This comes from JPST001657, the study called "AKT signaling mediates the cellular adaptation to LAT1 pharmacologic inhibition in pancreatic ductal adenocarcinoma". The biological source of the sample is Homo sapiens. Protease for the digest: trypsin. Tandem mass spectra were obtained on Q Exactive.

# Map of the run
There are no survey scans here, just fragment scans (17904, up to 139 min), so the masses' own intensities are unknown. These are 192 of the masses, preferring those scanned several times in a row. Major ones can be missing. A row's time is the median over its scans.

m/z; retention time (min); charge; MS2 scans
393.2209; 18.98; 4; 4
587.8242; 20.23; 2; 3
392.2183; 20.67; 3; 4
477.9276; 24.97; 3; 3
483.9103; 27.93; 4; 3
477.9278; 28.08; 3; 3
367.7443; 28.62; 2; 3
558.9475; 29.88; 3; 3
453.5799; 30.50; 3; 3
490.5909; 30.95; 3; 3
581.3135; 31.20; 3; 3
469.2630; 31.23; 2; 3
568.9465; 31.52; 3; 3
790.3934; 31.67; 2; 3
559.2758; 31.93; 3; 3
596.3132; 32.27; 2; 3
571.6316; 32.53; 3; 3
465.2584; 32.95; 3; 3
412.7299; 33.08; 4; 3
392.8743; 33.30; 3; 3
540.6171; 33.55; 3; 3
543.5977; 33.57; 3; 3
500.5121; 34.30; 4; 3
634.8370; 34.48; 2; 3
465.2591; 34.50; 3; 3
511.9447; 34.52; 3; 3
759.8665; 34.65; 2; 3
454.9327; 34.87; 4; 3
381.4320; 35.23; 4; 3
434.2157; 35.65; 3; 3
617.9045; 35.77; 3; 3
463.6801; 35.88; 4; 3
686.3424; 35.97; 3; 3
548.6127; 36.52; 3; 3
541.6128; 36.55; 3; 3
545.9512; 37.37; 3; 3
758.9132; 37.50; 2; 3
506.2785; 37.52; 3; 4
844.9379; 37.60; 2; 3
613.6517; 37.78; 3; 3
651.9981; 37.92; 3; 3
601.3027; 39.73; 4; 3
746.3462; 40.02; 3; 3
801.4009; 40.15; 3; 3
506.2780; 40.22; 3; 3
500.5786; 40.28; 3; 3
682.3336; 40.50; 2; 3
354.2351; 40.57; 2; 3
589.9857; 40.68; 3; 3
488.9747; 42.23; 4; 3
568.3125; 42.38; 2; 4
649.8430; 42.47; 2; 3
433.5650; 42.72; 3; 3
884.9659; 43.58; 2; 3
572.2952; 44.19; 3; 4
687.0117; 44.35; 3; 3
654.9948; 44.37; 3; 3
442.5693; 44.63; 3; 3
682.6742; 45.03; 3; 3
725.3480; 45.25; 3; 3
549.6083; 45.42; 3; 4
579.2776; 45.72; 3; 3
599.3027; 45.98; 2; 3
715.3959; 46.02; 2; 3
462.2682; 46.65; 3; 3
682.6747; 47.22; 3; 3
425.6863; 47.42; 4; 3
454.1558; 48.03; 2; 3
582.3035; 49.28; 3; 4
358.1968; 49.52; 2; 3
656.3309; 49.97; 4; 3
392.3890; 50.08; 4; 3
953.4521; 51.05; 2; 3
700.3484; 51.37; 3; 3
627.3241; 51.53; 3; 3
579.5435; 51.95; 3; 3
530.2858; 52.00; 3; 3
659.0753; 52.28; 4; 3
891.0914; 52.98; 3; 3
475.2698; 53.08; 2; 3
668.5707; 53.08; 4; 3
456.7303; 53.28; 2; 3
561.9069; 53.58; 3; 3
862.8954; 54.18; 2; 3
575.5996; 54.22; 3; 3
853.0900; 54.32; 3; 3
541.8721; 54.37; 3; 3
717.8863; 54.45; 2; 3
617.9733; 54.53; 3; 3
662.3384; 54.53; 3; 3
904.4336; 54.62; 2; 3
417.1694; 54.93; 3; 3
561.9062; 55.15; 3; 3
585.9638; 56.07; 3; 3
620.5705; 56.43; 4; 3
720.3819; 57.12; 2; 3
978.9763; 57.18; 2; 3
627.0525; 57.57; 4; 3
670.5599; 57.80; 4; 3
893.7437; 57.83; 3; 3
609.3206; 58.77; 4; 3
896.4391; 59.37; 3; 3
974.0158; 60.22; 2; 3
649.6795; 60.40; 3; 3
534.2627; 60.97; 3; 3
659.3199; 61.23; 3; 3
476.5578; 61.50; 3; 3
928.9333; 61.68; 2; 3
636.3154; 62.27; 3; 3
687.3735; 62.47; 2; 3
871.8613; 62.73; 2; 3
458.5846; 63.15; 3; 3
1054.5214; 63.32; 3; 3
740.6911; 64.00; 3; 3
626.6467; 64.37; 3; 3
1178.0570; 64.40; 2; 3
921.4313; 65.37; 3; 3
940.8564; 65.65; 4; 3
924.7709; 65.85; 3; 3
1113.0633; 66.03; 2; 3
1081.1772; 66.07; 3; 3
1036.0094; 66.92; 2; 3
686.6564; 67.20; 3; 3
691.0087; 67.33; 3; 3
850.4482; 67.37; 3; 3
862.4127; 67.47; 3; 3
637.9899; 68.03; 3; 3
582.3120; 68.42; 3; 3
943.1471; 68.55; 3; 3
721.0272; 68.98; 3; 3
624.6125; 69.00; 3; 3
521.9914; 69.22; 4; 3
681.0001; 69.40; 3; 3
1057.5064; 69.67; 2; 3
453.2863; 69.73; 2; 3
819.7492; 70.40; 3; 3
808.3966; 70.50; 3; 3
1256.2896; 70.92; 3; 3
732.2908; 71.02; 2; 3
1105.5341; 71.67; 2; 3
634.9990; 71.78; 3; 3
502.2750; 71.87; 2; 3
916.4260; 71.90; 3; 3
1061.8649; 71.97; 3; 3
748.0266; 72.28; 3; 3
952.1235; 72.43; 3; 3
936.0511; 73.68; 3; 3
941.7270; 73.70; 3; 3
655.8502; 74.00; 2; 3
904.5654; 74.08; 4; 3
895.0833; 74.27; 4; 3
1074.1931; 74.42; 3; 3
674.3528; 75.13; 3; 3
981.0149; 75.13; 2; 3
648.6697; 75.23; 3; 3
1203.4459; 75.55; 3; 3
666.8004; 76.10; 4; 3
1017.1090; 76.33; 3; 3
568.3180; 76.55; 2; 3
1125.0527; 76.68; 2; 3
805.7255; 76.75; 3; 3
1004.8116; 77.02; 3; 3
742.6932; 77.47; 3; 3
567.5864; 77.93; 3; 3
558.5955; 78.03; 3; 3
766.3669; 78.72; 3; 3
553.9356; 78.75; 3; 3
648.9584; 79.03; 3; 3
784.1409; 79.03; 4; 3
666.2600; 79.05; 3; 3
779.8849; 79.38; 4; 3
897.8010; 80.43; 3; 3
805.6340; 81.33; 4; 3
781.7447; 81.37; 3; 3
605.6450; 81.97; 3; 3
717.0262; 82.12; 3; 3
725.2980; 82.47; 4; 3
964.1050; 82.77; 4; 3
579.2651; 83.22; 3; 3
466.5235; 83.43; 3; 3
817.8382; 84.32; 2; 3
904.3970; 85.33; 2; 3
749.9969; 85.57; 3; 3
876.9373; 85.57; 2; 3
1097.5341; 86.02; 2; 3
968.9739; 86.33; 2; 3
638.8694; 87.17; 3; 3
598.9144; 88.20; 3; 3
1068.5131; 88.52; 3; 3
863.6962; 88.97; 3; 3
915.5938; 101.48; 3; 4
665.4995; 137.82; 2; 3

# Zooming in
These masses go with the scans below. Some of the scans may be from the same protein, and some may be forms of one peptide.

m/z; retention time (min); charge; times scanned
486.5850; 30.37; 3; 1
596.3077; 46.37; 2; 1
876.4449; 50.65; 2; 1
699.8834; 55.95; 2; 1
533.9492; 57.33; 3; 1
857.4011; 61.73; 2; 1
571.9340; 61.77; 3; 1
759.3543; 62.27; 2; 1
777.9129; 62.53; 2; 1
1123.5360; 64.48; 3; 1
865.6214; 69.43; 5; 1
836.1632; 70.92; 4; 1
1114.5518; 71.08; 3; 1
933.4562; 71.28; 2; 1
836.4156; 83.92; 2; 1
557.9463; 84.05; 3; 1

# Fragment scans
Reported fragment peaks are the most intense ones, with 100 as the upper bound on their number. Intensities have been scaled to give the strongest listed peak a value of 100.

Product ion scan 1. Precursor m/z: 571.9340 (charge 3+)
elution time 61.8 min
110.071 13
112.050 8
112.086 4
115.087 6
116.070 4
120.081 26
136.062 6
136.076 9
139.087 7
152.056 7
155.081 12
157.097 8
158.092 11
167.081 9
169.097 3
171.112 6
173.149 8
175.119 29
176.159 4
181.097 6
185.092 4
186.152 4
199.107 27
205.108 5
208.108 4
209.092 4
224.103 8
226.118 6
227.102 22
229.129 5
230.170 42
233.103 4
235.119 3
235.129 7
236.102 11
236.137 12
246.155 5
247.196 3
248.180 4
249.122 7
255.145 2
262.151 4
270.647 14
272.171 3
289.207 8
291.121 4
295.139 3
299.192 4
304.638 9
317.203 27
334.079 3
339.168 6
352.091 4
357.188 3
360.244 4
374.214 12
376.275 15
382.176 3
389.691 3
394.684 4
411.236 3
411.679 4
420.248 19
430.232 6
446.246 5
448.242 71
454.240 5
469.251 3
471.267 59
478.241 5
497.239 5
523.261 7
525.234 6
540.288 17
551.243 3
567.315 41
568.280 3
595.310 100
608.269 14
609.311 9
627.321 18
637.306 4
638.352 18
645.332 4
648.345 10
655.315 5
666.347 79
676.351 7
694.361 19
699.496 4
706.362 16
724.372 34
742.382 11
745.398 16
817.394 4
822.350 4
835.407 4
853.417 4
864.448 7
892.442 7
Proposed peptides:
#1 [TMT6plex]-SMFAPEPSS[Phospho]PGAAR (98%)
From: GTP-binding protein 1 (GTPBP1, O00178)
Assignments: 175.12 -> y1 | 246.16 -> y2 | 374.21 -> y4 | 471.27 -> y5 | 236.14 -> y5^2 | 822.35 -> y8 | 411.68 -> y8^2 | 317.20 -> b1 | 448.24 -> b2 | 595.31 -> b3 | 666.35 -> b4 | 892.44 -> b6 | 158.09 -> y1-17 | 229.13 -> y2-17 | 357.19 -> y4-17 | 454.24 -> y5-17 | 540.29 -> y6-98 | 270.65 -> y6-98^2 | 627.32 -> y7-98 | 724.37 -> y8-98 | 853.42 -> y9-98 | 551.24 -> y11-18^2 | 430.23 -> b2-18 | 289.21 -> a1 | 420.25 -> a2 | 567.32 -> a3 | 638.35 -> a4 | 864.45 -> a6 | 155.08 -> internal PG | 157.10 -> internal PS-28 | 167.08 -> internal PS-18 | 169.10 -> internal AP | 185.09 -> internal PS | 199.11 -> internal PE-28 | 209.09 -> internal PE-18 | 226.12 -> internal PGA | 227.10 -> internal PE | 334.08 -> internal PSS[Phospho]-18 | 352.09 -> internal PSS[Phospho] | 112.09 -> imm(R-17) | 120.08 -> imm(F) | 230.17 -> cleaved tag

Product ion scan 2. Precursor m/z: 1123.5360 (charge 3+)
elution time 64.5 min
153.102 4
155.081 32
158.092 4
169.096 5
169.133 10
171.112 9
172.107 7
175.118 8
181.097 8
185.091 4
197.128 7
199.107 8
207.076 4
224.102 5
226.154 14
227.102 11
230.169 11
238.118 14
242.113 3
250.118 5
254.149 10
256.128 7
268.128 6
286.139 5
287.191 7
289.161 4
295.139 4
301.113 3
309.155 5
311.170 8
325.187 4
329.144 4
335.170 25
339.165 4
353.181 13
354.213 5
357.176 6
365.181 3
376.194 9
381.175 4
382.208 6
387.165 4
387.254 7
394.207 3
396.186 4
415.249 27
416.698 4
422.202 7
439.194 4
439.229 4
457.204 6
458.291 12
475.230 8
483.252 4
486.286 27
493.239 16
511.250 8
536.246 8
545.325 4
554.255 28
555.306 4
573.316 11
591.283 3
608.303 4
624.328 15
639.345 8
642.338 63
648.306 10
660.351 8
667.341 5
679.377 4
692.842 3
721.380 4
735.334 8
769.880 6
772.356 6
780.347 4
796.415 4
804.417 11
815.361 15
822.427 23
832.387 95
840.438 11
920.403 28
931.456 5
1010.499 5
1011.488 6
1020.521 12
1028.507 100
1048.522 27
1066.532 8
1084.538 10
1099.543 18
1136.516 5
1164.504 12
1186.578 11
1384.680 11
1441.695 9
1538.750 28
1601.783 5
Proposed peptides:
#1 [TMT6plex]-GQASS[Phospho]PTPEPGVGAGDLPGPTSAPVPSGSQSGGR (70%)
#2 [TMT6plex]-GQASSPT[Phospho]PEPGVGAGDLPGPTSAPVPSGSQSGGR (30%)
From: Mediator of DNA damage checkpoint protein 1 (MDC1, Q14676)
Assignments for the leading candidate: 175.12 -> y1 | 289.16 -> y3 | 376.19 -> y4 | 591.28 -> y6 | 648.31 -> y7 | 735.33 -> y8 | 832.39 -> y9 | 416.70 -> y9^2 | 931.46 -> y10 | 1028.51 -> y11 | 1099.54 -> y12 | 1186.58 -> y13 | 1384.68 -> y15 | 692.84 -> y15^2 | 1441.70 -> y16 | 1538.75 -> y17 | 769.88 -> y17^2 | 287.19 -> b1 | 415.25 -> b2 | 486.29 -> b3 | 573.32 -> b4 | 1164.50 -> b9 | 158.09 -> y1-17 | 815.36 -> y9-17 | 1010.50 -> y11-18 | 1011.49 -> y11-17 | 555.31 -> b4-18 | 642.34 -> b5-98 | 840.44 -> b7-98 | 920.40 -> b7-18 | 1066.53 -> b9-98 | 387.25 -> a2 | 458.29 -> a3 | 545.33 -> a4 | 1136.52 -> a9 | 155.08 -> internal PG | 169.10 -> internal AP | 169.13 -> internal PV-28 | 171.11 -> internal PT-28 | 181.10 -> internal PT-18 | 185.09 -> internal PS | 197.13 -> internal PV | 199.11 -> internal PT | 224.10 -> internal PSG-18 | 227.10 -> internal PE | 238.12 -> internal GPT-18 | 242.11 -> internal PSG | 254.15 -> internal PGV | 256.13 -> internal GPT | 286.14 -> internal GDL | 301.11 -> internal GAGD | 311.17 -> internal PGVG | 329.14 -> internal PSGS | 353.18 -> internal PGPT | 357.18 -> internal AGDL | 381.18 -> internal PEPG | 382.21 -> internal PGVGA | 439.23 -> internal PGVGAG | 457.20 -> internal PSGSQ | 511.25 -> internal PGPTSA | 230.17 -> cleaved tag

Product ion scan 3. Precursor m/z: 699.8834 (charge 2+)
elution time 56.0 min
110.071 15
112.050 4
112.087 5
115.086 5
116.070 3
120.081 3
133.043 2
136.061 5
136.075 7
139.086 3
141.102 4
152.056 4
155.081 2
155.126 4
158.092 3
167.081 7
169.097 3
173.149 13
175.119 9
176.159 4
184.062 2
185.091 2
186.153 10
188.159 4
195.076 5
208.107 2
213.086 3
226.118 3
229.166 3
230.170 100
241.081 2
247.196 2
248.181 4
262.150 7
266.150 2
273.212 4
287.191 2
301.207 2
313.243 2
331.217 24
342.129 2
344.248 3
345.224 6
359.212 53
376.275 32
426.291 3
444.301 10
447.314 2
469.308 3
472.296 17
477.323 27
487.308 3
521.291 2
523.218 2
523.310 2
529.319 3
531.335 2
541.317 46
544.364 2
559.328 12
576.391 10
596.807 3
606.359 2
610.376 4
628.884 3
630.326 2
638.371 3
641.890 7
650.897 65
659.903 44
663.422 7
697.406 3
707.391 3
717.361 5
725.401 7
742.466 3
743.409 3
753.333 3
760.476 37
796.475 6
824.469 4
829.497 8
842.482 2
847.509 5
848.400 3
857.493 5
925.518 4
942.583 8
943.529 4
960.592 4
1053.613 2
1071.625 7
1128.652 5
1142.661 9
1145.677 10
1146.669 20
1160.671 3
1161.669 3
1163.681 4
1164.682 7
Proposed peptides:
#1 [TMT6plex]-EIS[Phospho]PSVTK[TMT6plex] (95%)
From: RING1 and YY1-binding protein (RYBP, Q8N488)
Assignments: 376.28 -> y1 | 477.32 -> y2 | 576.39 -> y3 | 663.42 -> y4 | 760.48 -> y5 | 359.21 -> b1 | 472.30 -> b2 | 742.47 -> y5-18 | 829.50 -> y6-98 | 942.58 -> y7-98 | 541.32 -> b3-98 | 638.37 -> b4-98 | 725.40 -> b5-98 | 824.47 -> b6-98 | 925.52 -> b7-98 | 331.22 -> a1 | 444.30 -> a2 | 650.90 -> p-98^2 | 167.08 -> internal PS-18 | 185.09 -> internal PS | 230.17 -> cleaved tag

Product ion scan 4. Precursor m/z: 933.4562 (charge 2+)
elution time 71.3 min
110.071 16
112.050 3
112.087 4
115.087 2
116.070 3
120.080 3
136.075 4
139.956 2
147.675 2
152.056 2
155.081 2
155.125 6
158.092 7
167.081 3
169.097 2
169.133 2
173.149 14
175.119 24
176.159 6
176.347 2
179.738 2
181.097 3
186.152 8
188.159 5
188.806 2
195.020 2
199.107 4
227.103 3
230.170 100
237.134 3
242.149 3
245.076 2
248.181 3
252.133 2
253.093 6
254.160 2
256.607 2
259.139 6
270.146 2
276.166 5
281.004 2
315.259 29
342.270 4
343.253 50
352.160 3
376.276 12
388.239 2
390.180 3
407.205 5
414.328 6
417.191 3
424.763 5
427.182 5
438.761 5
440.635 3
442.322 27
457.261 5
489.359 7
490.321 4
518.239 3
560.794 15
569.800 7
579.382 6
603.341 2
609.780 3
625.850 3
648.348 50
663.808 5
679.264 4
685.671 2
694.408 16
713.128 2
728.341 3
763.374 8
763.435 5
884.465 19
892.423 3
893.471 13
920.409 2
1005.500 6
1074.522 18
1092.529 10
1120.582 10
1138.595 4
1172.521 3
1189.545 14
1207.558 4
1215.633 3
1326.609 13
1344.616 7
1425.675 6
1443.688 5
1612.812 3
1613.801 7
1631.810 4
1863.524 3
Proposed peptides:
#1 [TMT6plex]-LVHDS[Phospho]LEDLQMTR (99%)
From: Polyamine-transporting ATPase 13A3 (ATP13A3, Q9H7F0)
Assignments: 175.12 -> y1 | 276.17 -> y2 | 407.21 -> y3 | 648.35 -> y5 | 763.37 -> y6 | 892.42 -> y7 | 1005.50 -> y8 | 343.25 -> b1 | 442.32 -> b2 | 579.38 -> b3 | 694.41 -> b4 | 609.78 -> b8^2 | 158.09 -> y1-17 | 259.14 -> y2-17 | 390.18 -> y3-17 | 518.24 -> y4-17 | 1074.52 -> y9-98 | 1189.55 -> y10-98 | 1326.61 -> y11-98 | 663.81 -> y11-98^2 | 1425.68 -> y12-98 | 763.44 -> b5-98 | 438.76 -> b6-98^2 | 1120.58 -> b8-98 | 560.79 -> b8-98^2 | 315.26 -> a1 | 414.33 -> a2 | 884.47 -> p-98^2 | 237.13 -> internal VH | 242.15 -> internal LQ | 245.08 -> internal ED | 253.09 -> internal HD | 352.16 -> internal VHD | 110.07 -> imm(H) | 112.09 -> imm(R-17) | 230.17 -> cleaved tag

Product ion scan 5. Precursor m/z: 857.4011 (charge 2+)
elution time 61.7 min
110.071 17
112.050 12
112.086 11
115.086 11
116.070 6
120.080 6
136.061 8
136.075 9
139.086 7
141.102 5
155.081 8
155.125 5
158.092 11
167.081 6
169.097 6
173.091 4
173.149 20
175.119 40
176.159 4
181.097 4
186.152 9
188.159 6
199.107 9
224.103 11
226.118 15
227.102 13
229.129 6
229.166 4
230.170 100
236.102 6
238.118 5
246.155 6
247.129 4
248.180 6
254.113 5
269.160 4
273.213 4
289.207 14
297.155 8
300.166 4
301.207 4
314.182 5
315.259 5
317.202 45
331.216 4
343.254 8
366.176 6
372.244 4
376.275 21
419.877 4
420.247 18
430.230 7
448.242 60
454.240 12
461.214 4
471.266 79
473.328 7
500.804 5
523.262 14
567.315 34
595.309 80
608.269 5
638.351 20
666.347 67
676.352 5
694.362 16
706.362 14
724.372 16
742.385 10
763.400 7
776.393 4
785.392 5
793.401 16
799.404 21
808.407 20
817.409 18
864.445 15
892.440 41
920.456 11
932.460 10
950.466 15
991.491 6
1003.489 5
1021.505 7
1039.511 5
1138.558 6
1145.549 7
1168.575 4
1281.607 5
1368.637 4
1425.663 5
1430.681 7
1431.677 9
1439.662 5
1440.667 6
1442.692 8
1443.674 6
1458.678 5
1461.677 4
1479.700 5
The same neutral mass as scan 1, at another charge and at about the same time. The peaks in common include scan 1's b1, b2, b3, b4, b6, y1, y2 and y5.
Proposed peptides:
#1 [TMT6plex]-SMFAPEPSS[Phospho]PGAAR (80%)
#2 [TMT6plex]-SMFAPEPS[Phospho]SPGAAR (20%)
From: GTP-binding protein 1 (GTPBP1, O00178)
Assignments for the leading candidate: 175.12 -> y1 | 246.16 -> y2 | 471.27 -> y5 | 317.20 -> b1 | 448.24 -> b2 | 595.31 -> b3 | 666.35 -> b4 | 763.40 -> b5 | 892.44 -> b6 | 158.09 -> y1-17 | 229.13 -> y2-17 | 300.17 -> y3-17 | 454.24 -> y5-17 | 724.37 -> y8-98 | 950.47 -> y10-98 | 1021.51 -> y11-98 | 1168.58 -> y12-98 | 430.23 -> b2-18 | 1145.55 -> b9-98 | 289.21 -> a1 | 420.25 -> a2 | 567.32 -> a3 | 638.35 -> a4 | 864.45 -> a6 | 808.41 -> p-98^2 | 141.10 -> internal AP-28 | 155.08 -> internal PG | 169.10 -> internal AP | 199.11 -> internal PE-28 | 226.12 -> internal PGA | 227.10 -> internal PE | 297.16 -> internal PGAA | 112.09 -> imm(R-17) | 120.08 -> imm(F) | 230.17 -> cleaved tag

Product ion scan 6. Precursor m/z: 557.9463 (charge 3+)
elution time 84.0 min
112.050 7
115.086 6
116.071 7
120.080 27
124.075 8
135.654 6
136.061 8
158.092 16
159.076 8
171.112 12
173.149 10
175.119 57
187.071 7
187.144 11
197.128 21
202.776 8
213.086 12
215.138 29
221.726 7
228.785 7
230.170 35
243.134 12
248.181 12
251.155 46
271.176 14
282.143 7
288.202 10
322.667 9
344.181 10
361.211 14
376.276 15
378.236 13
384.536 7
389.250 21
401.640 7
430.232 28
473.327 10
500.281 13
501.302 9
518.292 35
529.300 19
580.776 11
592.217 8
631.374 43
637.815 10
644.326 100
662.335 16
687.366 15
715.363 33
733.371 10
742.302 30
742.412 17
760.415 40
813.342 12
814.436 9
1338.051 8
Proposed peptides:
#1 [TMT6plex]-MS[Phospho]VDAVEIETLR (99%)
From: General transcription factor II-I (GTF2I, P78347)
Assignments: 175.12 -> y1 | 288.20 -> y2 | 389.25 -> y3 | 518.29 -> y4 | 631.37 -> y5 | 760.42 -> y6 | 361.21 -> b1 | 742.30 -> b4 | 813.34 -> b5 | 158.09 -> y1-17 | 271.18 -> y2-17 | 500.28 -> y4-18 | 742.41 -> y6-18 | 430.23 -> b2-98 | 529.30 -> b3-98 | 644.33 -> b4-98 | 715.36 -> b5-98 | 814.44 -> b6-98 | 159.08 -> internal DA-28 | 171.11 -> internal AV | 187.07 -> internal DA | 187.14 -> internal TL-28 | 197.13 -> internal TL-18 | 215.14 -> internal TL | 243.13 -> internal EI | 344.18 -> internal IET | 230.17 -> cleaved tag

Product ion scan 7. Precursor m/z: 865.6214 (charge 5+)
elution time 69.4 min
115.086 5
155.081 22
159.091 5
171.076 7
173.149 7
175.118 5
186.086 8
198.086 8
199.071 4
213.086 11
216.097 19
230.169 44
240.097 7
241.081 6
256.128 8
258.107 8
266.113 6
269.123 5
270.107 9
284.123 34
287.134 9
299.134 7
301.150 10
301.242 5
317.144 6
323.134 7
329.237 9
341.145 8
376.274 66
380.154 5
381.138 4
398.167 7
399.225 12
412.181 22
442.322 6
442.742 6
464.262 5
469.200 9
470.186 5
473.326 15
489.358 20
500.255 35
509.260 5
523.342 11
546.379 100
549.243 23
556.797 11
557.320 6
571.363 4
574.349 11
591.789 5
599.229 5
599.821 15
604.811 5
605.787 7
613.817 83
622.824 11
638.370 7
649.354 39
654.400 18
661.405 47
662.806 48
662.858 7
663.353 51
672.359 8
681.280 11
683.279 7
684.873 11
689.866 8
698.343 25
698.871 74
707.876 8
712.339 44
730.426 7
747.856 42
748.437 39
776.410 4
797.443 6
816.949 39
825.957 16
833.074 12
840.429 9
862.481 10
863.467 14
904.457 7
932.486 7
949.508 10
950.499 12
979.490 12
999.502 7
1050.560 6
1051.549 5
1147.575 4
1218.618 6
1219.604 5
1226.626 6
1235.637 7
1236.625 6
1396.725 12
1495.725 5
Proposed peptides:
#1 [TMT6plex]-STRPGS[Phospho]SDINVAPGEQGPDQEETNTLVANTSNSN[Deamidated]GLK[TMT6plex] (90%)
From: Proton-coupled zinc antiporter SLC30A1 (SLC30A1, Q9Y6M5)
Assignments: 376.27 -> y1 | 489.36 -> y2 | 546.38 -> y3 | 661.41 -> y4 | 748.44 -> y5 | 862.48 -> y6 | 949.51 -> y7 | 1050.56 -> y8 | 1235.64 -> y10 | 574.35 -> b3 | 549.24 -> b8^2 | 605.79 -> b9^2 | 662.81 -> b10^2 | 712.34 -> b11^2 | 747.86 -> b12^2 | 730.43 -> y5-18 | 932.49 -> y7-17 | 1147.58 -> y9-17 | 1218.62 -> y10-17 | 557.32 -> b3-17 | 797.44 -> b6-98 | 399.23 -> b6-98^2 | 442.74 -> b7-98^2 | 999.50 -> b8-98 | 500.26 -> b8-98^2 | 556.80 -> b9-98^2 | 1226.63 -> b10-98 | 613.82 -> b10-98^2 | 663.35 -> b11-98^2 | 1396.73 -> b12-98 | 698.87 -> b12-98^2 | 840.43 -> b15-98^2 | 904.46 -> b16-98^2 | 155.08 -> internal PG | 186.09 -> internal QG | 198.09 -> internal TN-18 | 213.09 -> internal PD | 216.10 -> internal TN | 240.10 -> internal EQ-18 | 258.11 -> internal EQ | 266.11 -> internal PGE-18 | 269.12 -> internal ANT-18 | 270.11 -> internal GPD | 284.12 -> internal PGE | 287.13 -> internal ANT | 299.13 -> internal TNT-18 | 317.14 -> internal TNT | 341.15 -> internal PDQ | 398.17 -> internal QGPD | 412.18 -> internal PGEQ | 469.20 -> internal PGEQG | 470.19 -> internal PDQE | 599.23 -> internal PDQEE | 230.17 -> cleaved tag

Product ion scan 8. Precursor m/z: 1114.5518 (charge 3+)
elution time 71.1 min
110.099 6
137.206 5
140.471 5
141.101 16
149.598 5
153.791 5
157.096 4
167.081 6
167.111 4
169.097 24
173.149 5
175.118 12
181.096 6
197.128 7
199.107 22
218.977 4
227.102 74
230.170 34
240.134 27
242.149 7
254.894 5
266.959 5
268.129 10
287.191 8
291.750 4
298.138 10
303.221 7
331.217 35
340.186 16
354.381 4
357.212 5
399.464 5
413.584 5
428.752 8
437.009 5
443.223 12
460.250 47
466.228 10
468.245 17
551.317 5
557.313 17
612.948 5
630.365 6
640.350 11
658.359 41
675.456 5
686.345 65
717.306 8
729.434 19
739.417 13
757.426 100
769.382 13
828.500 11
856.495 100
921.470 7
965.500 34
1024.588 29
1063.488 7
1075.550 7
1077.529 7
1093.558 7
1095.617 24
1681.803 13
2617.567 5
Proposed peptides:
#1 [TMT6plex]-TPETVVPAAPELQPSTSTDQPVT[Phospho]PEPTSR (99%)
From: Mediator of DNA damage checkpoint protein 1 (MDC1, Q14676)
Assignments: 175.12 -> y1 | 460.25 -> y4 | 686.35 -> y6 | 1063.49 -> y9 | 331.22 -> b1 | 557.31 -> b3 | 658.36 -> b4 | 757.43 -> b5 | 856.50 -> b6 | 1024.59 -> b8 | 1095.62 -> b9 | 443.22 -> y4-17 | 769.38 -> y7-98 | 965.50 -> y9-98 | 1093.56 -> y10-98 | 1681.80 -> y16-98 | 640.35 -> b4-18 | 739.42 -> b5-18 | 303.22 -> a1 | 630.37 -> a4 | 729.43 -> a5 | 828.50 -> a6 | 141.10 -> internal PA-28 | 169.10 -> internal PA | 181.10 -> internal PT-18 | 197.13 -> internal VP | 199.11 -> internal PT | 227.10 -> internal PE | 240.13 -> internal PAA | 242.15 -> internal LQ | 298.14 -> internal APE | 340.19 -> internal PEL | 466.23 -> internal PAAPE | 468.25 -> internal PELQ | 230.17 -> cleaved tag

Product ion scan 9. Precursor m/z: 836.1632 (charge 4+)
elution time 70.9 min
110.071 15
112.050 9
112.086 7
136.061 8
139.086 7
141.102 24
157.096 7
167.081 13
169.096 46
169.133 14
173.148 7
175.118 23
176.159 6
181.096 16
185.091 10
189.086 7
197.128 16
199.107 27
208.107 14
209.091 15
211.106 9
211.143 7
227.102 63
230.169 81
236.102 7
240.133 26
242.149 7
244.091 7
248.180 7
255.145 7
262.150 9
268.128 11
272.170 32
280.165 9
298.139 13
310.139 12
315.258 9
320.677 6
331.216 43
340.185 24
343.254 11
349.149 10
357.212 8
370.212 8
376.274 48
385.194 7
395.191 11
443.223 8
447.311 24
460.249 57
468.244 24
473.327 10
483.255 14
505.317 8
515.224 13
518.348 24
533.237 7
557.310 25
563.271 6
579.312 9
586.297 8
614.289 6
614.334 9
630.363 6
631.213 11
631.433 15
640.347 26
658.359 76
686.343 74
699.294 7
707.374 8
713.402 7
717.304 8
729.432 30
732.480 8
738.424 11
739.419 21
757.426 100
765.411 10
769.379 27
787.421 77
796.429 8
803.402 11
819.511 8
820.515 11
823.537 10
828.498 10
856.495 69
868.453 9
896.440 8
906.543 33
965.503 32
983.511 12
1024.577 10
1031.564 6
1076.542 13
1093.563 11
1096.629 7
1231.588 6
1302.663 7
Same neutral mass as scan 8, at another charge and at about the same time. Shared peaks include scan 8's b3, b4, b5, b6, b8, y1, y4 and y6.
Proposed peptides:
#1 [TMT6plex]-TPETVVPAAPELQPSTSTDQPVT[Phospho]PEPTSR (99%)
From: Mediator of DNA damage checkpoint protein 1 (MDC1, Q14676)
Assignments: 175.12 -> y1 | 262.15 -> y2 | 460.25 -> y4 | 686.34 -> y6 | 331.22 -> b1 | 557.31 -> b3 | 658.36 -> b4 | 757.43 -> b5 | 856.50 -> b6 | 1024.58 -> b8 | 443.22 -> y4-17 | 769.38 -> y7-98 | 385.19 -> y7-98^2 | 868.45 -> y8-98 | 965.50 -> y9-98 | 483.26 -> y9-98^2 | 1093.56 -> y10-98 | 640.35 -> b4-18 | 739.42 -> b5-18 | 630.36 -> a4 | 729.43 -> a5 | 828.50 -> a6 | 240.13 -> internal PAA | 298.14 -> internal APE | 340.19 -> internal PEL | 468.24 -> internal PELQ | 579.31 -> internal PAAPEL | 112.09 -> imm(R-17) | 230.17 -> cleaved tag

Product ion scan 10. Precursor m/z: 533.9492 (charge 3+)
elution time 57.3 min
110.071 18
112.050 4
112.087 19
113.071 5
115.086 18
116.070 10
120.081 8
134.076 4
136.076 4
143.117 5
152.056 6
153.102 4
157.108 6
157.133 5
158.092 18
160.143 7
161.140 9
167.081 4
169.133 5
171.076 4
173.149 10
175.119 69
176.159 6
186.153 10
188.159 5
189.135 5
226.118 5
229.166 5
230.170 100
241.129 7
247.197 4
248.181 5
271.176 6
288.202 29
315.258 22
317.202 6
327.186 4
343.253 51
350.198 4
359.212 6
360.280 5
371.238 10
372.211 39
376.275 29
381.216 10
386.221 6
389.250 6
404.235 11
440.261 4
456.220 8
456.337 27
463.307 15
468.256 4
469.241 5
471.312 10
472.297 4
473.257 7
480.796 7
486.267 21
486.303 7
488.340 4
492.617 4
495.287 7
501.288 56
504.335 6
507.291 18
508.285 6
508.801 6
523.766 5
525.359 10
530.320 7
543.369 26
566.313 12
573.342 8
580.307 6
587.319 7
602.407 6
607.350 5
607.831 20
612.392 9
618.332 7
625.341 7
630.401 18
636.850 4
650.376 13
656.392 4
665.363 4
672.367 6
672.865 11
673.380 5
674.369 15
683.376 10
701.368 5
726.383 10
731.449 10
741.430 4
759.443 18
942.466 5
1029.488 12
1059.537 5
Proposed peptides:
#1 [TMT6plex]-LLSSETRDT[Phospho]LR (98%)
From: Ras and Rab interactor 2 (RIN2, Q8WYP3)
Assignments: 175.12 -> y1 | 288.20 -> y2 | 343.25 -> b1 | 456.34 -> b2 | 543.37 -> b3 | 630.40 -> b4 | 759.44 -> b5 | 508.80 -> b7^2 | 566.31 -> b8^2 | 157.11 -> y1-18 | 158.09 -> y1-17 | 271.18 -> y2-17 | 371.24 -> y3-98 | 486.27 -> y4-98 | 372.21 -> y6-98^2 | 523.77 -> y9-98^2 | 580.31 -> y10-98^2 | 525.36 -> b3-18 | 612.39 -> b4-18 | 741.43 -> b5-18 | 607.83 -> b9-98^2 | 315.26 -> a1 | 602.41 -> a4 | 731.45 -> a5 | 501.29 -> p-98^3 | 112.09 -> imm(R-17) | 230.17 -> cleaved tag

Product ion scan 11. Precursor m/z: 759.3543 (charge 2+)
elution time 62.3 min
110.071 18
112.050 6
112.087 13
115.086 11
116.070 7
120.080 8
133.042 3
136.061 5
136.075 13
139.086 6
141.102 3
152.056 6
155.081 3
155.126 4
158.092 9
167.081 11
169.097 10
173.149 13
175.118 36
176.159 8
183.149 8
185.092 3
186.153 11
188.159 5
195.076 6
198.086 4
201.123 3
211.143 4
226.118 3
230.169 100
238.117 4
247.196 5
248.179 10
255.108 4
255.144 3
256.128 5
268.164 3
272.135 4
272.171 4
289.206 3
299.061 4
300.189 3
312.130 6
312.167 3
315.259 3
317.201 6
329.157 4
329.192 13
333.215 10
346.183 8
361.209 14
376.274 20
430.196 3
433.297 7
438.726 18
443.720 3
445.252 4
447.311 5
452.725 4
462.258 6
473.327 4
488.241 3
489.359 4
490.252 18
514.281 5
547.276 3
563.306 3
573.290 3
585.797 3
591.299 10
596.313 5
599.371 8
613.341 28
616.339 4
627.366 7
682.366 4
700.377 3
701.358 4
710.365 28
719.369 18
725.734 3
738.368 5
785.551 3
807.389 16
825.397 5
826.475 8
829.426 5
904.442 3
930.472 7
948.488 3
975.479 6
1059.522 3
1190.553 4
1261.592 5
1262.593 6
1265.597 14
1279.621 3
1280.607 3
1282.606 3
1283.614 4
Proposed peptides:
#1 [TMT6plex]-METFS[Phospho]PAVGNR (99%)
From: HAUS augmin-like complex subunit 6 (HAUS6, Q7Z4H7)
Assignments: 175.12 -> y1 | 346.18 -> y3 | 445.25 -> y4 | 613.34 -> y6 | 361.21 -> b1 | 490.25 -> b2 | 591.30 -> b3 | 738.37 -> b4 | 158.09 -> y1-17 | 272.14 -> y2-17 | 329.16 -> y3-17 | 596.31 -> y6-17 | 682.37 -> y7-98 | 829.43 -> y8-98 | 930.47 -> y9-98 | 1059.52 -> y10-98 | 573.29 -> b3-18 | 807.39 -> b5-98 | 904.44 -> b6-98 | 975.48 -> b7-98 | 333.22 -> a1 | 462.26 -> a2 | 563.31 -> a3 | 710.37 -> p-98^2 | 268.16 -> internal PAV | 112.09 -> imm(R-17) | 120.08 -> imm(F) | 230.17 -> cleaved tag

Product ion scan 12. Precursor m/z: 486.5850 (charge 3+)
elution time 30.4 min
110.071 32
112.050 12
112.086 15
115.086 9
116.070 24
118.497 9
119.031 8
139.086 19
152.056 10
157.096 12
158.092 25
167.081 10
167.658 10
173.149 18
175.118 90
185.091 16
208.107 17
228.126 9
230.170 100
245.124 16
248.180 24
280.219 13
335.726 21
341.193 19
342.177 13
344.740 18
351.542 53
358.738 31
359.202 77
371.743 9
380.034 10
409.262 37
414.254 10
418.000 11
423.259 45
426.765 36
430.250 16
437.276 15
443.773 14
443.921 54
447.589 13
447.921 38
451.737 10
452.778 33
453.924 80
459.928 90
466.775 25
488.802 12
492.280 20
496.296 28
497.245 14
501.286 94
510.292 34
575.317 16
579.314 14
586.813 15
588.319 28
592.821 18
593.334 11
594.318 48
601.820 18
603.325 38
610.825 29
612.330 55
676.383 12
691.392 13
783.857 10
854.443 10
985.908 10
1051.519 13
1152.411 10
Proposed peptides:
#1 [TMT6plex]-K[TMT6plex]EESS[Phospho]PSR (95%)
From: Adenylyl cyclase-associated protein 2 (CAP2, P40123)
Assignments: 175.12 -> y1 | 359.20 -> y3 | 358.74 -> b2^2 | 423.26 -> b3^2 | 466.78 -> b4^2 | 158.09 -> y1-17 | 245.12 -> y2-17 | 341.19 -> y3-18 | 342.18 -> y3-17 | 414.25 -> b3-18^2 | 501.29 -> b5-98^2 | 593.33 -> b7-98^2 | 453.92 -> p-98^3 | 112.09 -> imm(R-17) | 230.17 -> cleaved tag

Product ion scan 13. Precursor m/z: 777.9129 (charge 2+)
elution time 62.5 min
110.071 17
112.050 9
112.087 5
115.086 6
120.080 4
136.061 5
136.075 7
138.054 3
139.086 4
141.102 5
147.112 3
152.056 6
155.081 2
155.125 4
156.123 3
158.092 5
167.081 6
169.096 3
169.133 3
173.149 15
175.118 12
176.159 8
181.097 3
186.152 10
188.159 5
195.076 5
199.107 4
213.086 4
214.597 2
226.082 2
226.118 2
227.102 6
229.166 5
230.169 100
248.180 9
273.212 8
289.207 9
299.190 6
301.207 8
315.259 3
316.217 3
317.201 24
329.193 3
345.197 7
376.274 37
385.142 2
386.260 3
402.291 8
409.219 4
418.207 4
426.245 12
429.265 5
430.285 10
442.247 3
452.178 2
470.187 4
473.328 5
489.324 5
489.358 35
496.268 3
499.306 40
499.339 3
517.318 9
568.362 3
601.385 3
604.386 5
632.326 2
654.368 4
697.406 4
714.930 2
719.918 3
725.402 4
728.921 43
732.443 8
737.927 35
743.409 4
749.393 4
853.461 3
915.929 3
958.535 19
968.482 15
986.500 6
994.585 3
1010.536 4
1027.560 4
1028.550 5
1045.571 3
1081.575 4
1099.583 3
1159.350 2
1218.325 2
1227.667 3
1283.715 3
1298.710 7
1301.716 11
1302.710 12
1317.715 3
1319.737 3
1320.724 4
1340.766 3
Proposed peptides:
#1 [TMT6plex]-SLS[Phospho]PEQDIK[TMT6plex] (99%)
From: Acyl-coenzyme A thioesterase 9, mitochondrial (ACOT9, Q9Y305)
Assignments: 376.27 -> y1 | 489.36 -> y2 | 604.39 -> y3 | 732.44 -> y4 | 958.54 -> y6 | 317.20 -> b1 | 430.29 -> b2 | 1027.56 -> y7-98 | 499.31 -> b3-98 | 725.40 -> b5-98 | 853.46 -> b6-98 | 968.48 -> b7-98 | 1081.58 -> b8-98 | 289.21 -> a1 | 402.29 -> a2 | 728.92 -> p-98^2 | 470.19 -> internal PEQD | 230.17 -> cleaved tag

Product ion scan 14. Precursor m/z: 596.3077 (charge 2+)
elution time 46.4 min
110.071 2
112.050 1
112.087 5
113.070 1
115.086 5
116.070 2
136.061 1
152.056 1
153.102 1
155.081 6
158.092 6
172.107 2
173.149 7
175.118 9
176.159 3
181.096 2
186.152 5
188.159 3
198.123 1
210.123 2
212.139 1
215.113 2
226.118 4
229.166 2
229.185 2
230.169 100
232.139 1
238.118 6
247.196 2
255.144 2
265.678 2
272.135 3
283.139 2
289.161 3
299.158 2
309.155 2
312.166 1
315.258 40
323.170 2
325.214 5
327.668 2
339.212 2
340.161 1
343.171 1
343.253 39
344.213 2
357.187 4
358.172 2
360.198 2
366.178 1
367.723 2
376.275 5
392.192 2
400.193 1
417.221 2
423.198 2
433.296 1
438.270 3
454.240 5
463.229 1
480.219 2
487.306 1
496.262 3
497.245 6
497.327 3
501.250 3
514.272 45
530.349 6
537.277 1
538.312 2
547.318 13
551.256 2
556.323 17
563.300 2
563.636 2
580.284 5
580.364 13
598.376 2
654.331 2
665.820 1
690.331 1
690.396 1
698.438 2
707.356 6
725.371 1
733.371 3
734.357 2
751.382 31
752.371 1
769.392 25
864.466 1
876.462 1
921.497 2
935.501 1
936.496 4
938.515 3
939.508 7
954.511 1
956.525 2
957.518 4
Proposed peptides:
#1 [TMT6plex]-IPGT[Phospho]PGAGGR (99%)
From: Transcription initiation factor TFIID subunit 12 (TAF12, Q16514)
Assignments: 175.12 -> y1 | 232.14 -> y2 | 289.16 -> y3 | 360.20 -> y4 | 417.22 -> y5 | 514.27 -> y6 | 343.25 -> b1 | 497.33 -> b3 | 158.09 -> y1-17 | 215.11 -> y2-17 | 272.14 -> y3-17 | 343.17 -> y4-17 | 400.19 -> y5-17 | 497.25 -> y6-17 | 299.16 -> y7-98^2 | 654.33 -> y8-98 | 327.67 -> y8-98^2 | 751.38 -> y9-98 | 580.36 -> b4-98 | 315.26 -> a1 | 547.32 -> p-98^2 | 155.08 -> internal PG | 226.12 -> internal PGA | 283.14 -> internal PGAG | 340.16 -> internal PGAGG | 112.09 -> imm(R-17) | 230.17 -> cleaved tag

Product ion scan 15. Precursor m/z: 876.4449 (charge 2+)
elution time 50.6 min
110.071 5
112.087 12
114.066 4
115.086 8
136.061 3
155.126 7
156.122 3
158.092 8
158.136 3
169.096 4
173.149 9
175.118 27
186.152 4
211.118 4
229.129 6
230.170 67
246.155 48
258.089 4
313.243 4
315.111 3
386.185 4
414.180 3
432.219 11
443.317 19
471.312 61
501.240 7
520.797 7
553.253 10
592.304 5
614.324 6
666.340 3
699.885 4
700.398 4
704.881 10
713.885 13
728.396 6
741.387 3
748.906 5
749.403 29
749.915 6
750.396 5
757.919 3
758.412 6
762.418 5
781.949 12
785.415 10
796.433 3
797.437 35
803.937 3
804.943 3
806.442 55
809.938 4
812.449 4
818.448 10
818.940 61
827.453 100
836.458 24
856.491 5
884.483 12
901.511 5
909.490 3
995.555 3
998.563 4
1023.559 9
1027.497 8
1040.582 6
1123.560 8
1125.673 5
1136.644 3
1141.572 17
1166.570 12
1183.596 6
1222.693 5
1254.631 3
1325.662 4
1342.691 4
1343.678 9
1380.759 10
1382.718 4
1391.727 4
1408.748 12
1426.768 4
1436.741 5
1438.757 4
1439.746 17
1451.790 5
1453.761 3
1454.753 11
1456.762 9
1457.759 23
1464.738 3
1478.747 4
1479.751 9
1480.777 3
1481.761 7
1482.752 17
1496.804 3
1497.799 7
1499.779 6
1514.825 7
Proposed peptides:
#1 [Acetyl]-AK[TMT6plex]PC[Carbamidomethyl]GVRLS[Phospho]GEAR (99%)
From: Proteasome activator complex subunit 2 (PSME2, Q9UL46)
Assignments: 175.12 -> y1 | 246.16 -> y2 | 432.22 -> y4 | 471.31 -> b2 | 728.40 -> b4 | 785.42 -> b5 | 884.48 -> b6 | 1040.58 -> b7 | 520.80 -> b7^2 | 158.09 -> y1-17 | 229.13 -> y2-17 | 501.24 -> y5-98 | 614.32 -> y6-98 | 1183.60 -> y11-98 | 592.30 -> y11-98^2 | 1023.56 -> b7-17 | 1136.64 -> b8-17 | 1222.69 -> b9-98 | 1408.75 -> b11-98 | 704.88 -> b11-98^2 | 443.32 -> a2 | 700.40 -> a4 | 856.49 -> a6 | 827.45 -> p-98^2 | 315.11 -> internal PC[Carbamidomethyl]G | 414.18 -> internal PC[Carbamidomethyl]GV | 112.09 -> imm(R-17) | 230.17 -> cleaved tag

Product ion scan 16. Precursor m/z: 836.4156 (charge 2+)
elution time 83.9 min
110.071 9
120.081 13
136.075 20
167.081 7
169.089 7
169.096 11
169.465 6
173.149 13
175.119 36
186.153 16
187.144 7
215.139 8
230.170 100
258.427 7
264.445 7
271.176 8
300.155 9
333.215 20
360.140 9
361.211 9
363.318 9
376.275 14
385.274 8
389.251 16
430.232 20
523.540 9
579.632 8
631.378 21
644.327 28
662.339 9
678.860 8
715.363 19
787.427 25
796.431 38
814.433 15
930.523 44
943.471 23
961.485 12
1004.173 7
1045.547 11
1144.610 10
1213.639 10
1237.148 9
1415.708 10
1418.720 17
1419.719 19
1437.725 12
The same neutral mass as scan 6, in a different charge state and at about the same time. The peaks in common include that scan's b1, y1, y3 and y5.
Proposed peptides:
#1 [TMT6plex]-MS[Phospho]VDAVEIETLR (99%)
From: General transcription factor II-I (GTF2I, P78347)
Assignments: 175.12 -> y1 | 389.25 -> y3 | 631.38 -> y5 | 930.52 -> y8 | 1045.55 -> y9 | 1144.61 -> y10 | 361.21 -> b1 | 271.18 -> y2-17 | 1213.64 -> y11-98 | 430.23 -> b2-98 | 644.33 -> b4-98 | 715.36 -> b5-98 | 814.43 -> b6-98 | 943.47 -> b7-98 | 333.22 -> a1 | 787.43 -> p-98^2 | 187.14 -> internal TL-28 | 215.14 -> internal TL | 300.16 -> internal AVE | 230.17 -> cleaved tag

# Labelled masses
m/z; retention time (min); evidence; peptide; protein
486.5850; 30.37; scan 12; [TMT6plex]-K[TMT6plex]EESS[Phospho]PSR; CAP2
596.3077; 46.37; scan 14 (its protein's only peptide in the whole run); [TMT6plex]-IPGT[Phospho]PGAGGR; TAF12 (rests on one peptide)
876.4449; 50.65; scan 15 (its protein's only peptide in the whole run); [Acetyl]-AK[TMT6plex]PC[Carbamidomethyl]GVRLS[Phospho]GEAR; PSME2 (rests on one peptide)
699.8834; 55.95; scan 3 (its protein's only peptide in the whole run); [TMT6plex]-EIS[Phospho]PSVTK[TMT6plex]; RYBP (rests on one peptide)
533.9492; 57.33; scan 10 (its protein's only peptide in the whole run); [TMT6plex]-LLSSETRDT[Phospho]LR; RIN2 (rests on one peptide)
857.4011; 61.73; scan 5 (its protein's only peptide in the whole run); [TMT6plex]-SMFAPEPSS[Phospho]PGAAR (site uncertain); GTPBP1 (rests on one peptide)
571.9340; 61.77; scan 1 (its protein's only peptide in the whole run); [TMT6plex]-SMFAPEPSS[Phospho]PGAAR; GTPBP1 (rests on one peptide)
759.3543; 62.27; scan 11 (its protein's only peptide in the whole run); [TMT6plex]-METFS[Phospho]PAVGNR; HAUS6 (rests on one peptide)
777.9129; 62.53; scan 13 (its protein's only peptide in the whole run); [TMT6plex]-SLS[Phospho]PEQDIK[TMT6plex]; ACOT9 (rests on one peptide)
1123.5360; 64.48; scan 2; [TMT6plex]-GQASS[Phospho]PTPEPGVGAGDLPGPTSAPVPSGSQSGGR (site uncertain); MDC1
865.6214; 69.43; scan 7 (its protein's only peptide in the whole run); [TMT6plex]-STRPGS[Phospho]SDINVAPGEQGPDQEETNTLVANTSNSN[Deamidated]GLK[TMT6plex]; SLC30A1 (rests on one peptide)
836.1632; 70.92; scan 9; [TMT6plex]-TPETVVPAAPELQPSTSTDQPVT[Phospho]PEPTSR; MDC1
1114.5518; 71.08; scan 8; [TMT6plex]-TPETVVPAAPELQPSTSTDQPVT[Phospho]PEPTSR; MDC1
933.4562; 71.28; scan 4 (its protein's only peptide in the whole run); [TMT6plex]-LVHDS[Phospho]LEDLQMTR; ATP13A3 (rests on one peptide)
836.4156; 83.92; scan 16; [TMT6plex]-MS[Phospho]VDAVEIETLR; GTF2I
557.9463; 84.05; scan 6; [TMT6plex]-MS[Phospho]VDAVEIETLR; GTF2I

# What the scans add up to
- Scans 2, 8 and 9: 2 peptides of Mediator of DNA damage checkpoint protein 1 (MDC1, Q14676). These scans cover residues 960-993 and 1526-1554 of its 2089 residues.